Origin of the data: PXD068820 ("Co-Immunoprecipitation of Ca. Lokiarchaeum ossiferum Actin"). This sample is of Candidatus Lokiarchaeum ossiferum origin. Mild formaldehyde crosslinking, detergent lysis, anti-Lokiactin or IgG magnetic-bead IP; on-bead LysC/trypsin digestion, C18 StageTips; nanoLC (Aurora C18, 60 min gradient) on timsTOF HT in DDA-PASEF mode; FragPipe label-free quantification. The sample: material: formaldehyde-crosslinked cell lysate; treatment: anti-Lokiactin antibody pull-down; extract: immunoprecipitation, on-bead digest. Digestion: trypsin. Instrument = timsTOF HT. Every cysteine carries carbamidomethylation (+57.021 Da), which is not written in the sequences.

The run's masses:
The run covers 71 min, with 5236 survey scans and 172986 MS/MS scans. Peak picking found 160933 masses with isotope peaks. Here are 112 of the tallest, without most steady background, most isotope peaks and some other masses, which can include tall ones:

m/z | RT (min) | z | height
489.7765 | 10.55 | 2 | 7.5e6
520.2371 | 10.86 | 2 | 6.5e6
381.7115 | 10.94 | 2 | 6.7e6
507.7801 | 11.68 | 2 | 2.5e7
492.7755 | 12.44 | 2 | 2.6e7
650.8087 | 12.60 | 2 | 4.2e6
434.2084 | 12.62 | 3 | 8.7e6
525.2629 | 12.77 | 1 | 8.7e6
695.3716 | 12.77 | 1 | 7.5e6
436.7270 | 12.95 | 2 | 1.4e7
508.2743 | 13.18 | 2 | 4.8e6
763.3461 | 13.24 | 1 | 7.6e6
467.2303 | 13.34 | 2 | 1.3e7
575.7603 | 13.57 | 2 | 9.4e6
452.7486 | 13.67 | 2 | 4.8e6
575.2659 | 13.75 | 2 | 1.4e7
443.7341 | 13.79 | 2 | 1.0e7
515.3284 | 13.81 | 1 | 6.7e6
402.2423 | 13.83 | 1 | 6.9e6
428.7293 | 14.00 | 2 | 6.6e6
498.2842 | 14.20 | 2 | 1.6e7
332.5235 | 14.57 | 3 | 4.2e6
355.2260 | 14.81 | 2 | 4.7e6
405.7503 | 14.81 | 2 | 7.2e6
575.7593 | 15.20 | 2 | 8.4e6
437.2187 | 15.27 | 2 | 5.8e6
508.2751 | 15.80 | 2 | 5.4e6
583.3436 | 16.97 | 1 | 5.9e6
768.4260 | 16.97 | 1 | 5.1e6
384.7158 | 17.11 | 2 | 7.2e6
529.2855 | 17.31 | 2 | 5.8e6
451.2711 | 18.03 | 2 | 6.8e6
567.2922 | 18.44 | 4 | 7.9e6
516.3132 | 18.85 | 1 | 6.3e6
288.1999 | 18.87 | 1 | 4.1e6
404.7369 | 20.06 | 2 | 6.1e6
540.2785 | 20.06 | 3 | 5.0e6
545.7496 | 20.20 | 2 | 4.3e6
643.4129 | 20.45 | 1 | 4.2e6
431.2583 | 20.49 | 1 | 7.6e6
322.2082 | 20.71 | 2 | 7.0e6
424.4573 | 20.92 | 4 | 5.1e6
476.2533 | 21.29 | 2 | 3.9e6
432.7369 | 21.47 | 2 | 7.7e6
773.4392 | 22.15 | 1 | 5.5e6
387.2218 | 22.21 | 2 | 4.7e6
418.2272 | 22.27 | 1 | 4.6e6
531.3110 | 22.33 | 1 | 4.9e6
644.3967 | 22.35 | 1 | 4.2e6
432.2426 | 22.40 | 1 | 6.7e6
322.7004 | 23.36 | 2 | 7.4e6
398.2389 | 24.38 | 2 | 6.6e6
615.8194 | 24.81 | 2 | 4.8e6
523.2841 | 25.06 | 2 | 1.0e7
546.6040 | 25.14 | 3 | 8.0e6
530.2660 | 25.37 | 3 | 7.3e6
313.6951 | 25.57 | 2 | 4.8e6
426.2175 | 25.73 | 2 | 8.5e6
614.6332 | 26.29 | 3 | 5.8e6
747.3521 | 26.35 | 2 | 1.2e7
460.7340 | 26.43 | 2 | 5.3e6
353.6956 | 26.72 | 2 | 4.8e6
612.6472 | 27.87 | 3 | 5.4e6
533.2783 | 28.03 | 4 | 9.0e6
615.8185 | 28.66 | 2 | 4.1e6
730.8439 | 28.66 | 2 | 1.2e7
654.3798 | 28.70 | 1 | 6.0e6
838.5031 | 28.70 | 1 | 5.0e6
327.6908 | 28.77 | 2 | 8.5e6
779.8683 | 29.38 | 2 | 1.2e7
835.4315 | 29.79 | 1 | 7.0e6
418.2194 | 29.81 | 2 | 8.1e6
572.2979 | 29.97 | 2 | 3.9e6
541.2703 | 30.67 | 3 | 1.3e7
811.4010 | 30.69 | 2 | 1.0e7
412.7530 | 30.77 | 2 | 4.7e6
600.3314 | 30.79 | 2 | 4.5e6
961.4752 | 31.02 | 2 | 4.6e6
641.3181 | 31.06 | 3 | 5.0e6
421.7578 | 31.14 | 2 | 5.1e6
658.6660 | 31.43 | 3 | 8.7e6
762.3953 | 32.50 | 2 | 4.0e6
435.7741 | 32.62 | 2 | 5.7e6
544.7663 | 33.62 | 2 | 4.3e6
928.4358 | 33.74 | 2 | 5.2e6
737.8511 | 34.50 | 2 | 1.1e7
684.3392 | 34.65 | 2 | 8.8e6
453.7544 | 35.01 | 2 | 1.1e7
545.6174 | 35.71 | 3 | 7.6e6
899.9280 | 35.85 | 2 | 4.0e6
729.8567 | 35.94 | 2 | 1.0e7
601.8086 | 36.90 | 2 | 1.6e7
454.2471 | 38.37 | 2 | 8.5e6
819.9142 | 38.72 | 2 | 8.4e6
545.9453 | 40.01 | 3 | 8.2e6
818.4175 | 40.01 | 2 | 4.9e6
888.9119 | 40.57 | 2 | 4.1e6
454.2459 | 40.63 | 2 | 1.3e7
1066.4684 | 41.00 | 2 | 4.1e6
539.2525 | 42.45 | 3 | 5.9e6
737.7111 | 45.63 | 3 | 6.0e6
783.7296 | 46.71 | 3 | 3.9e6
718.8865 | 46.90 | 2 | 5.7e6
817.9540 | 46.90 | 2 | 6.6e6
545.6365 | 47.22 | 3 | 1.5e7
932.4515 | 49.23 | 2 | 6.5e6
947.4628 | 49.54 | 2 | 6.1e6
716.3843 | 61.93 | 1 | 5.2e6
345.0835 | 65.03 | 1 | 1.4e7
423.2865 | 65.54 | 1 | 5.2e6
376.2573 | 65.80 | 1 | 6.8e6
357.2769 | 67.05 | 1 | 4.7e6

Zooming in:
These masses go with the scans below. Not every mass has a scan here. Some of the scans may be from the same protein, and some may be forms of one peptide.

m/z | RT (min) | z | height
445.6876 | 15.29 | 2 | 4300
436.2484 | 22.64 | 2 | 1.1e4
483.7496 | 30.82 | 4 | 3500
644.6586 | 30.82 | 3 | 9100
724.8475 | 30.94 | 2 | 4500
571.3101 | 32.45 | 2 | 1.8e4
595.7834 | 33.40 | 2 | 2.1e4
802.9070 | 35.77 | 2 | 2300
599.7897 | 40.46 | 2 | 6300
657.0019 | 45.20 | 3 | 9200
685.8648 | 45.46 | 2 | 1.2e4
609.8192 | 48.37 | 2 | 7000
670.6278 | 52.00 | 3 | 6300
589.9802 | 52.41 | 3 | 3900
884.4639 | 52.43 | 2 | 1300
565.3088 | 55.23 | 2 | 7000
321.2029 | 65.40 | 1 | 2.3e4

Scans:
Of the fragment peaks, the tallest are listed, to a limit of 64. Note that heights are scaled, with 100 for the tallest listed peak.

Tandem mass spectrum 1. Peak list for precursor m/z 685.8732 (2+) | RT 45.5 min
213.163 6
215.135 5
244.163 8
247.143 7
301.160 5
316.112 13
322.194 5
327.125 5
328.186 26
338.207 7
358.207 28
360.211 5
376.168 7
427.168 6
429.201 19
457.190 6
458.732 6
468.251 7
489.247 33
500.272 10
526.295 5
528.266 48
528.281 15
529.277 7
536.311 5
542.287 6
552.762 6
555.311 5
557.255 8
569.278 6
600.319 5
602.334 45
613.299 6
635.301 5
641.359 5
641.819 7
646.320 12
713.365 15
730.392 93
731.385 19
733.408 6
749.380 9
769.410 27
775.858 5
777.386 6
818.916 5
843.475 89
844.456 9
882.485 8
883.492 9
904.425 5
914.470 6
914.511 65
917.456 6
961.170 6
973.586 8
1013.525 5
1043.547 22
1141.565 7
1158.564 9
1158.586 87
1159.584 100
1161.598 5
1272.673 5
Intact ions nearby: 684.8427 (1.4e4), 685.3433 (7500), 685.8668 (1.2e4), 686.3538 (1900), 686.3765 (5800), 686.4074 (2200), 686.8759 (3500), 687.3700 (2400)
Matched peaks:
m/z 213.163: b2
m/z 244.163: y2
m/z 316.112: internal-DEA
m/z 328.186: b3
m/z 358.207: y3
m/z 429.201: internal-IDEA
m/z 489.247: y4
m/z 500.272: a5
m/z 528.266: b5
m/z 602.334: y5
m/z 641.359: b6
m/z 713.365: y6-NH3
m/z 730.392: y6
m/z 769.410: b7
m/z 843.475: y7
m/z 882.485: b8
m/z 883.492: b8 iso1
m/z 914.511: y8
m/z 1013.525: b9
m/z 1043.547: y9
m/z 1141.565: y10-NH3
m/z 1158.586: y10
m/z 1159.584: y10 iso1
Peptide: VIDEAIQLMNPK, 99%
Source protein: Phosphoenolpyruvate carboxykinase [GTP] (pckG, A0ABY6HWC6)

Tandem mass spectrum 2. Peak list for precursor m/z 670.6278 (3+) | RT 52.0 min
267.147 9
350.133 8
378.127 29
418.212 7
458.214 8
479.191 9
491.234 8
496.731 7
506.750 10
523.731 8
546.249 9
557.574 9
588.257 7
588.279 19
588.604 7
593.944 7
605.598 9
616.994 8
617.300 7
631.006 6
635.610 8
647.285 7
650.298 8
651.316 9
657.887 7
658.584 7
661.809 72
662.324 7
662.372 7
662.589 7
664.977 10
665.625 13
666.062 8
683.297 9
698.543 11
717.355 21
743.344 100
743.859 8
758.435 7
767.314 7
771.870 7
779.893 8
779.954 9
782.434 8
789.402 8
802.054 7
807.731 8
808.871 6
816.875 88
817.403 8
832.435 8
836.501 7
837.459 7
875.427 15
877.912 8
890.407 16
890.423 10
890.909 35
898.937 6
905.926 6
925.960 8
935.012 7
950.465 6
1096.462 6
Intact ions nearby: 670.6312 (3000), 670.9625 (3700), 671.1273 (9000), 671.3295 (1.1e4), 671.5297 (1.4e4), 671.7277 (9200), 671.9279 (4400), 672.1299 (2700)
Matched peaks:
m/z 350.133: a3
m/z 378.127: b3
m/z 418.212: y3
m/z 506.750: y9²⁺
m/z 588.279: y10²⁺
m/z 593.944: y14³⁺
m/z 661.809: y11²⁺
m/z 717.355: y6
m/z 743.344: y12²⁺
m/z 816.875: y13²⁺
m/z 875.427: y8
m/z 890.407: y14²⁺
Peptide: DDFFYFYHSAGELNER, 99%
Source protein: Phosphoenolpyruvate carboxykinase [GTP] (pckG, A0ABY6HWC6)

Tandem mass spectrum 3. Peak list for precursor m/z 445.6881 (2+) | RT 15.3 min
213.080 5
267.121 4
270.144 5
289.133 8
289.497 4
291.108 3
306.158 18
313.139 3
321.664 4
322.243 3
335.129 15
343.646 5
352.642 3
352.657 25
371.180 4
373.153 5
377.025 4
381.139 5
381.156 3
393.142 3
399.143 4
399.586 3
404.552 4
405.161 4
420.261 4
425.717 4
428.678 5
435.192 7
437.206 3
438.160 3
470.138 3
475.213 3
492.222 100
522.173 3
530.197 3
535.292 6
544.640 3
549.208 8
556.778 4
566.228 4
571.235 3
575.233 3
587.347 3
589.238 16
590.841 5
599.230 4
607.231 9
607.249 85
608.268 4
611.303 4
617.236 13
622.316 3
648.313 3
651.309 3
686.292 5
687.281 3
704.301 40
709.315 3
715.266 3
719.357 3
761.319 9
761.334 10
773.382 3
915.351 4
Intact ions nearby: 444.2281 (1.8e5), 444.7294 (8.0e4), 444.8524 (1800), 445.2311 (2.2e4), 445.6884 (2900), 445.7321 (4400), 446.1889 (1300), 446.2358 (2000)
Matched peaks:
m/z 289.133: y2-NH3
m/z 306.158: y2
m/z 343.646: y6-H2O²⁺
m/z 352.657: y6²⁺
m/z 381.139: b4-H2O
m/z 438.160: b5-H2O
m/z 492.222: y4
m/z 589.238: y5-H2O
m/z 607.249: y5
m/z 686.292: y6-H2O
m/z 687.281: y6-NH3
m/z 704.301: y6
m/z 761.319: y7
Peptide: EGPDGEMR, 99%
Source protein: Phosphoenolpyruvate carboxykinase [GTP] (pckG, A0ABY6HWC6)

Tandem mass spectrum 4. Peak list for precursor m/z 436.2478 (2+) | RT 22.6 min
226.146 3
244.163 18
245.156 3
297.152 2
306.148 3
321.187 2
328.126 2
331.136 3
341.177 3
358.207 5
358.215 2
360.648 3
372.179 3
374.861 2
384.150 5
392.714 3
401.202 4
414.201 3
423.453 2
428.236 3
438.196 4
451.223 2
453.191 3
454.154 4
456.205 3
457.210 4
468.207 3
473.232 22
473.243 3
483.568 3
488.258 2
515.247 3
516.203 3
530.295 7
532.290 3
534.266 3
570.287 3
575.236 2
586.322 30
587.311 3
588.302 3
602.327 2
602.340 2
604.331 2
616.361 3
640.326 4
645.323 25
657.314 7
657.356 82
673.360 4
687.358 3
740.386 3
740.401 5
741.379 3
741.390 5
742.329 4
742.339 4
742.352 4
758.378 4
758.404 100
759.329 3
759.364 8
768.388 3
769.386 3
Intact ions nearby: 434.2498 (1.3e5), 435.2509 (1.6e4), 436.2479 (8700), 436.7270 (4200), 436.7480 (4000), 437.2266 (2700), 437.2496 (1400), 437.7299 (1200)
Matched peaks:
m/z 244.163: y2
m/z 341.177: y3-NH3
m/z 358.207: y3
m/z 401.202: internal-TALD
m/z 414.201: internal-ALDN
m/z 456.205: y4-NH3
m/z 473.232: y4
m/z 586.322: y5
m/z 640.326: y6-NH3
m/z 657.356: y6
m/z 740.386: y7-H2O
m/z 741.379: y7-NH3
m/z 758.404: y7
Peptide: ITALDNPK, 99%
Source protein: Phosphoenolpyruvate carboxykinase [GTP] (pckG, A0ABY6HWC6)

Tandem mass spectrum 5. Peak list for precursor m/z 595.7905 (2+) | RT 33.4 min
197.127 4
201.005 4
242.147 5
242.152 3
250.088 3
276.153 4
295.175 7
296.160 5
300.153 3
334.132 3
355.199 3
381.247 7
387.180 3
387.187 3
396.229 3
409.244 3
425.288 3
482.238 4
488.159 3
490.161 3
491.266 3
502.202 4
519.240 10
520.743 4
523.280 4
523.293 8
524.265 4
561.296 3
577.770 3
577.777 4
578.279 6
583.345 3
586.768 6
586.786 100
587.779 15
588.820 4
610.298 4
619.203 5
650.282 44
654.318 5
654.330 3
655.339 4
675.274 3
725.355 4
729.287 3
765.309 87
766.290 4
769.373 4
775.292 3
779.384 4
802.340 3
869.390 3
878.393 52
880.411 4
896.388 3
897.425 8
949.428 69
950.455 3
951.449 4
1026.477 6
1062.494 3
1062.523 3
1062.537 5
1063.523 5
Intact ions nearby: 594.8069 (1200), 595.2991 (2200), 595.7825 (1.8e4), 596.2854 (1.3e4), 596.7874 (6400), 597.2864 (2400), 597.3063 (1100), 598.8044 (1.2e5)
Matched peaks:
m/z 242.152: b2
m/z 276.153: y2
m/z 295.175: b3-H2O
m/z 296.160: b3-NH3
m/z 387.187: y3-H2O
m/z 409.244: b4-NH3
m/z 490.161: internal-DMNE
m/z 519.240: y4
m/z 523.293: b5-H2O
m/z 524.265: b5-NH3
m/z 586.786: precursor-H2O²⁺
m/z 650.282: y5
m/z 654.330: b6-H2O
m/z 765.309: y6
m/z 878.393: y7
m/z 897.425: b8-H2O
m/z 949.428: y8
m/z 1062.523: y9
Peptide: QLALDMNEEK, 99%
Source protein: Phosphoenolpyruvate carboxykinase [GTP] (pckG, A0ABY6HWC6)

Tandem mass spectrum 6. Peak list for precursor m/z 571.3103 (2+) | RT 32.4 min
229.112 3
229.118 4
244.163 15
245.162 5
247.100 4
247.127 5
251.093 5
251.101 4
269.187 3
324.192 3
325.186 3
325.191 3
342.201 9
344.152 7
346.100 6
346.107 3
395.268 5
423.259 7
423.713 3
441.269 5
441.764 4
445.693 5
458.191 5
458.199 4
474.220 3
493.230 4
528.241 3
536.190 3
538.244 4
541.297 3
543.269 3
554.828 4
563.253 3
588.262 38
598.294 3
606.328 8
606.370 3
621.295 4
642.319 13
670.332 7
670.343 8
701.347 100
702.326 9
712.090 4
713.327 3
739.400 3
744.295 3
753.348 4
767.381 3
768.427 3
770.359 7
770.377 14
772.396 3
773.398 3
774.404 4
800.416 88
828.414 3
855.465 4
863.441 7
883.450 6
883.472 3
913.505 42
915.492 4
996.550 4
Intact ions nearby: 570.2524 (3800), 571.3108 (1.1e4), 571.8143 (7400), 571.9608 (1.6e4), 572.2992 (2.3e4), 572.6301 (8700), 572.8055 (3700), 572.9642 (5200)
Matched peaks:
m/z 229.118: b2
m/z 244.163: y2
m/z 324.192: b3-H2O
m/z 342.201: b3
m/z 423.259: b4-H2O
m/z 441.269: b4
m/z 458.191: internal-INDD
m/z 474.220: y4
m/z 588.262: y5
m/z 701.347: y6
m/z 800.416: y7
m/z 913.505: y8
Peptide: EVIVINDDPK, 99%
Source protein: Phosphoenolpyruvate carboxykinase [GTP] (pckG, A0ABY6HWC6)

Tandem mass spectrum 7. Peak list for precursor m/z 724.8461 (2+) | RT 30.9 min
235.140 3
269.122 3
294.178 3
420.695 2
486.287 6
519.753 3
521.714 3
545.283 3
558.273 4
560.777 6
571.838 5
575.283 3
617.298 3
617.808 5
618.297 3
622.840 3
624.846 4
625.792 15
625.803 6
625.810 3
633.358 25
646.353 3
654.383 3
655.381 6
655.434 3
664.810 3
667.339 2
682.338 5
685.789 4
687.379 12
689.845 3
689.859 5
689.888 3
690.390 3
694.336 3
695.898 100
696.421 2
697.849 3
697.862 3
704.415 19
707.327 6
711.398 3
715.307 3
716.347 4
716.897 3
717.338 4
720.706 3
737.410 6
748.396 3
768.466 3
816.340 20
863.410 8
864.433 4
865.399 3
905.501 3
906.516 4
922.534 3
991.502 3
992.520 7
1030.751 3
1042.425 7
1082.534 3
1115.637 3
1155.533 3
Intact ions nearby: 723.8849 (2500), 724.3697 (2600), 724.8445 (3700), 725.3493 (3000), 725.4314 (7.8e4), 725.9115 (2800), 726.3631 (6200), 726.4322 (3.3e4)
Matched peaks:
m/z 294.178: y2
m/z 521.714: b9²⁺
m/z 560.777: y9²⁺
m/z 617.808: y10²⁺
m/z 633.358: y5
m/z 667.339: y11²⁺
m/z 716.347: precursor-NH3²⁺
m/z 748.396: y6
m/z 816.340: b7
m/z 863.410: y7
m/z 991.502: y8
m/z 1042.425: b9
m/z 1155.533: b10
Peptide: DVNEKDDPEIFK, 99%
Source protein: Phosphoenolpyruvate carboxykinase [GTP] (pckG, A0ABY6HWC6)

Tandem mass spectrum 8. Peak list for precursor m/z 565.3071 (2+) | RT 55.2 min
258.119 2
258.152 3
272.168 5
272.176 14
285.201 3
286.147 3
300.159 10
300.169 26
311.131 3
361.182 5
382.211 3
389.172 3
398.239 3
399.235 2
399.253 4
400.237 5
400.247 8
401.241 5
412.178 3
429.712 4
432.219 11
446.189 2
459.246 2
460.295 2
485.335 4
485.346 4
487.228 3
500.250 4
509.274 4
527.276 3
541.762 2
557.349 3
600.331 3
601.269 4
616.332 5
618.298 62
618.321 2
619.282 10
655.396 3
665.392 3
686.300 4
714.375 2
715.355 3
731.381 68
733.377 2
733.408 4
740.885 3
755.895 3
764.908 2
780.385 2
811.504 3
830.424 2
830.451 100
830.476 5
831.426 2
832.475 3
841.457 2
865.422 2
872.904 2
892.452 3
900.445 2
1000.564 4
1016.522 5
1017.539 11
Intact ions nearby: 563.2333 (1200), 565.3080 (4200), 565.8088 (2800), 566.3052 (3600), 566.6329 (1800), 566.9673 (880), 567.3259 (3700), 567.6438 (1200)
Matched peaks:
m/z 272.176: a2
m/z 300.169: b2
m/z 361.182: y3
m/z 399.235: b3
m/z 432.219: y4
m/z 500.250: y8-NH3²⁺
m/z 601.269: y5-NH3
m/z 618.298: y5
m/z 731.381: y6
m/z 830.451: y7
m/z 1016.522: y8
Peptide: IWVLWAEGR, 99%
Source protein: Phosphoenolpyruvate carboxykinase [GTP] (pckG, A0ABY6HWC6)

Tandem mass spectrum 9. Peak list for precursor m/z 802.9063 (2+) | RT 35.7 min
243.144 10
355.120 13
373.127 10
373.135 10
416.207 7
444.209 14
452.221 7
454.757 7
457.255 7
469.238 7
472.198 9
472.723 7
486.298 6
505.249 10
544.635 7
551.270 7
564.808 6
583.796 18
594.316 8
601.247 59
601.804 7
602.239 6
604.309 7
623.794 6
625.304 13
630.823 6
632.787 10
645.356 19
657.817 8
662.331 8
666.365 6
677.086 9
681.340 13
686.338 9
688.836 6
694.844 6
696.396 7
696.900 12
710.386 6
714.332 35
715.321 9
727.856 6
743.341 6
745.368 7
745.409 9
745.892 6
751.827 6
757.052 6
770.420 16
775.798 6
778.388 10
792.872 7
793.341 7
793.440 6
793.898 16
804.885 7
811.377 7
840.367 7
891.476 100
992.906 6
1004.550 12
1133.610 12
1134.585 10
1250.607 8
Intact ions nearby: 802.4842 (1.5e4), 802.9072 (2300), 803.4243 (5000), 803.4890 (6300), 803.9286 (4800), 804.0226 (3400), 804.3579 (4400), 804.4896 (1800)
Matched peaks:
m/z 355.120: b4-H2O
m/z 373.135: b4
m/z 444.209: a5
m/z 457.255: y4
m/z 472.198: b5
m/z 594.316: y5
m/z 601.247: b6
m/z 645.356: y12²⁺
m/z 681.340: y6
m/z 686.338: a7
m/z 714.332: b7
m/z 793.898: precursor-H2O²⁺
m/z 811.377: b8
m/z 891.476: y8
m/z 1004.550: y9
m/z 1133.610: y10
Peptide: DAEGVEIPLSHPNAR, 99%
Source protein: Phosphoenolpyruvate carboxykinase [GTP] (pckG, A0ABY6HWC6)

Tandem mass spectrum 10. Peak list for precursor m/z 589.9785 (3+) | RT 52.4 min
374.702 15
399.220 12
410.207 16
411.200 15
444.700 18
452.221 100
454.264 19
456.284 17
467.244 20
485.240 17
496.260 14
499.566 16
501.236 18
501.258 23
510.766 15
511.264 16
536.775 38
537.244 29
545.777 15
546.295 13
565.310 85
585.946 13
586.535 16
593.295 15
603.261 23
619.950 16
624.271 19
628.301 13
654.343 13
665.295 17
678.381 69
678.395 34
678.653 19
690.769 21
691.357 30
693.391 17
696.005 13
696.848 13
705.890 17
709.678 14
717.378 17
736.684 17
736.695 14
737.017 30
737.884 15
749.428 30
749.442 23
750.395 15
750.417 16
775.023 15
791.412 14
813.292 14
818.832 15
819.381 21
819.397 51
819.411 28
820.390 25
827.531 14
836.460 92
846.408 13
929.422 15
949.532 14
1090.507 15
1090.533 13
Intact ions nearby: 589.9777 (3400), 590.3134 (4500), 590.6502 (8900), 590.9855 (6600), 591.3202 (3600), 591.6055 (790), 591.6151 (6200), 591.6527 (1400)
Matched peaks:
m/z 399.220: internal-GVEI
m/z 410.207: b8²⁺
m/z 452.221: y4
m/z 501.258: b10-H2O²⁺
m/z 536.775: b11-H2O²⁺
m/z 545.777: b11²⁺
m/z 565.310: y5
m/z 678.395: y6
m/z 749.428: y7
m/z 750.395: y15-H2O²⁺
m/z 819.397: b8
m/z 819.411: y16-NH3²⁺
m/z 836.460: y8
m/z 949.532: y9
m/z 1090.533: b11
Peptide: LHDPAGVEISAILYGGR, 90%
Source protein: Phosphoenolpyruvate carboxykinase [GTP] (pckG, A0ABY6HWC6)

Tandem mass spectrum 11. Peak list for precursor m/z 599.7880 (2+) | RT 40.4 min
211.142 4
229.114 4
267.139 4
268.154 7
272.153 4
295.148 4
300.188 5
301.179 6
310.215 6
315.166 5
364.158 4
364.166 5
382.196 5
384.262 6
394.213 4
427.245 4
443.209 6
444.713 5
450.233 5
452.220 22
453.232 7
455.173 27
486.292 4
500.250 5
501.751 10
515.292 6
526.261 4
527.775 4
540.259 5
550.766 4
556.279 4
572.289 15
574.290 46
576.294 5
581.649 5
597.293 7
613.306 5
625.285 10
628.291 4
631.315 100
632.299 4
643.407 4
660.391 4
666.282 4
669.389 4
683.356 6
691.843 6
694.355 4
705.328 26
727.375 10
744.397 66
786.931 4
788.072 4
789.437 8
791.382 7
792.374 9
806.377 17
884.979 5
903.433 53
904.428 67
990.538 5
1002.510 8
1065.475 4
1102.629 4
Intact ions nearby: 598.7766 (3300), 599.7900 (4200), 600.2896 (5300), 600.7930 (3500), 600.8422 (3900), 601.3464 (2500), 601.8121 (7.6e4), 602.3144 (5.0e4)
Matched peaks:
m/z 295.148: b2
m/z 455.173: b3
m/z 526.261: y9²⁺
m/z 556.279: y5-H2O
m/z 574.290: y5
m/z 613.306: y6-H2O
m/z 625.285: b5
m/z 631.315: y6
m/z 727.375: y7-NH3
m/z 744.397: y7
m/z 904.428: y8
Peptide: FFCLGPTNSR, 99%
Source protein: Phosphoenolpyruvate carboxykinase [GTP] (pckG, A0ABY6HWC6)

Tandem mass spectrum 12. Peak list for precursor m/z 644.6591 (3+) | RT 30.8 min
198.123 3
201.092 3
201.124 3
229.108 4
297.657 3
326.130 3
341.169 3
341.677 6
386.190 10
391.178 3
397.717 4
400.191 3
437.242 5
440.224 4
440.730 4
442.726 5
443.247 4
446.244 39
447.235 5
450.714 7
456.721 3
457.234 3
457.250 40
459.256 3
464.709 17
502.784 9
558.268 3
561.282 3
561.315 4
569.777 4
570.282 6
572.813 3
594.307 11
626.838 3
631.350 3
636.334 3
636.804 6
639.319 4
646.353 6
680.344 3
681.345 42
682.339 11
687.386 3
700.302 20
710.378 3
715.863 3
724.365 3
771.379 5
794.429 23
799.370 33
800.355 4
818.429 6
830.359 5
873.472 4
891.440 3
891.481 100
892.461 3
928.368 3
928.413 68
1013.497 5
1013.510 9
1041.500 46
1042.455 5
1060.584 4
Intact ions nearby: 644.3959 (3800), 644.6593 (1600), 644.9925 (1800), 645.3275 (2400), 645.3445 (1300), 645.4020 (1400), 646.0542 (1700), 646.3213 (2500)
Relative to scan 9, the neutral mass is about 327.16 Da heavier. Shared peaks include scan 9's y4, y5, y6 and y8. Shifted by that mass: that scan's b4 to 700.302 (b7 here), b5 to 799.370 (b8 here), b6 to 928.413 (b9 here), b7 to 1041.500 (b10 here).
Matched peaks:
m/z 201.124: internal-LS
m/z 297.657: y5²⁺
m/z 341.169: y6²⁺
m/z 391.178: b8-H2O²⁺
m/z 397.717: y7²⁺
m/z 400.191: b8²⁺
m/z 437.242: y8-H2O²⁺
m/z 440.224: y4-NH3
m/z 446.244: y8²⁺
m/z 457.250: y4
m/z 464.709: b9²⁺
m/z 502.784: y9²⁺
m/z 569.777: b11²⁺
m/z 594.307: y5
m/z 681.345: y6
m/z 700.302: b7
m/z 771.379: a8
m/z 794.429: y7
m/z 799.370: b8
m/z 873.472: y8-H2O
m/z 891.481: y8
m/z 928.413: b9
m/z 1013.497: a10
m/z 1041.500: b10
Peptide: GNRDAEGVEIPLSHPNAR, 90%
Source protein: Phosphoenolpyruvate carboxykinase [GTP] (pckG, A0ABY6HWC6)

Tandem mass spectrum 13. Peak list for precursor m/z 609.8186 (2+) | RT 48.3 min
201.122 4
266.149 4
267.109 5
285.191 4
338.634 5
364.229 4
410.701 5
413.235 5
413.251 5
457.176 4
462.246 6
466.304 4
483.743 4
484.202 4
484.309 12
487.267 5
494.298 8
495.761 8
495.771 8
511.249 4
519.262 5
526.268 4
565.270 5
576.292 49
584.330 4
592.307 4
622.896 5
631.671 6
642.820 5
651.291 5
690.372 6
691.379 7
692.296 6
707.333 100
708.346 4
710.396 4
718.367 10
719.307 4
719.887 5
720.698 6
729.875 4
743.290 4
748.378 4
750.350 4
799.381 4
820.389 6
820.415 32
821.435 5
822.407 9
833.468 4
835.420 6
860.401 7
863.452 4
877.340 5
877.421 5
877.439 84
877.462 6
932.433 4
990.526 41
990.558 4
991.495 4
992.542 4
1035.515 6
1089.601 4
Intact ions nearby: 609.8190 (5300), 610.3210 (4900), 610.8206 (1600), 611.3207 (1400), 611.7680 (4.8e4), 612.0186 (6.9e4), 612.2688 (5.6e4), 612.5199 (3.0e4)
Matched peaks:
m/z 201.122: a2
m/z 462.246: y4
m/z 494.298: b5-H2O
m/z 495.761: y9²⁺
m/z 576.292: y5
m/z 707.333: y6
m/z 820.415: y7
m/z 860.401: y8-NH3
m/z 877.439: y8
m/z 990.526: y9
m/z 1089.601: y10
Peptide: EVLGIMNGVMR, 99%
Source protein: Phosphoenolpyruvate carboxykinase [GTP] (pckG, A0ABY6HWC6)

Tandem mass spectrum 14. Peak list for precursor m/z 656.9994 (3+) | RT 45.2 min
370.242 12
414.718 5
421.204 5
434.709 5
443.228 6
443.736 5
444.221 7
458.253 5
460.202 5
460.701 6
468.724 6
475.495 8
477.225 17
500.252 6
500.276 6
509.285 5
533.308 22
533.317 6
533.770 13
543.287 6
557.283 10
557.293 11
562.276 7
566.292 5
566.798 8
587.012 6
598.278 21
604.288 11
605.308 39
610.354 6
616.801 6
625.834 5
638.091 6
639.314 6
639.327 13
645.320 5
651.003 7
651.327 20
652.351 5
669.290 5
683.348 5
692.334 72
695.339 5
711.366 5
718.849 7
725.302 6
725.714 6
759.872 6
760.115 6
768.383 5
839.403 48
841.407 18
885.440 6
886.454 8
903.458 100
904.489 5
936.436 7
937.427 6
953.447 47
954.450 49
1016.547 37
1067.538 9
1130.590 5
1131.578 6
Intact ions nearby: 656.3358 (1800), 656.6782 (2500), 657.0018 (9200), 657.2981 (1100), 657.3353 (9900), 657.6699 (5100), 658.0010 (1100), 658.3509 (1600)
Matched peaks:
m/z 370.242: b3
m/z 414.718: b7-H2O²⁺
m/z 443.228: b8-H2O²⁺
m/z 477.225: y8²⁺
m/z 500.252: b9-NH3²⁺
m/z 533.308: b4
m/z 533.770: y9²⁺
m/z 557.283: b10-NH3²⁺
m/z 562.276: y10²⁺
m/z 604.288: y11-NH3²⁺
m/z 605.308: y5
m/z 639.327: b11²⁺
m/z 651.003: precursor-H2O³⁺
m/z 651.327: precursor-NH3³⁺
m/z 692.334: y6
m/z 711.366: b13²⁺
m/z 718.849: y13²⁺
m/z 759.872: b14-NH3²⁺
m/z 768.383: b14²⁺
m/z 839.403: y7
m/z 885.440: b8-H2O
m/z 903.458: b8
m/z 936.436: y8-NH3
m/z 953.447: y8
m/z 954.450: y8 iso1
m/z 1016.547: b9
m/z 1130.590: b10
Peptide: KIQYPDTGINFSGNWTK, 99%
Source protein: Phosphoenolpyruvate carboxykinase [GTP] (pckG, A0ABY6HWC6)

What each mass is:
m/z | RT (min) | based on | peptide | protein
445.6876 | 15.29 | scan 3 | EGPDGEMR | pckG
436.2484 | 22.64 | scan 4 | ITALDNPK | pckG
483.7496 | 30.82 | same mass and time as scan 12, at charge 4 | GNRDAEGVEIPLSHPNAR | pckG
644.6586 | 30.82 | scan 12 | GNRDAEGVEIPLSHPNAR | pckG
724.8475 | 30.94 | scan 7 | DVNEKDDPEIFK | pckG
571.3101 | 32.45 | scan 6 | EVIVINDDPK | pckG
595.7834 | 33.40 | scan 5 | QLALDMNEEK | pckG
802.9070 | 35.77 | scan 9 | DAEGVEIPLSHPNAR | pckG
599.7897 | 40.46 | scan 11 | FFCLGPTNSR | pckG
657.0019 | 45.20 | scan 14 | KIQYPDTGINFSGNWTK | pckG
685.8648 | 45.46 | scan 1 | VIDEAIQLMNPK | pckG
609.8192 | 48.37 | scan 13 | EVLGIMNGVMR | pckG
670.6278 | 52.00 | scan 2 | DDFFYFYHSAGELNER | pckG
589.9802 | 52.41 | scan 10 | LHDPAGVEISAILYGGR | pckG
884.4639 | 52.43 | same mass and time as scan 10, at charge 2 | LHDPAGVEISAILYGGR | pckG
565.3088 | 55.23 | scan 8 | IWVLWAEGR | pckG
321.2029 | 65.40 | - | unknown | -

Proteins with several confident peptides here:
- Scans 1, 2, 3, 4, 5, 6, 7, 8, 9, 10, 11, 12, 13 and 14: 14 peptides of Phosphoenolpyruvate carboxykinase [GTP] (pckG, A0ABY6HWC6). These scans cover residues 19-26, 30-51, 58-67, 121-131, 139-148, 184-199, 302-309, 323-334, 363-397, 412-428 and 525-533 of its 630 residues.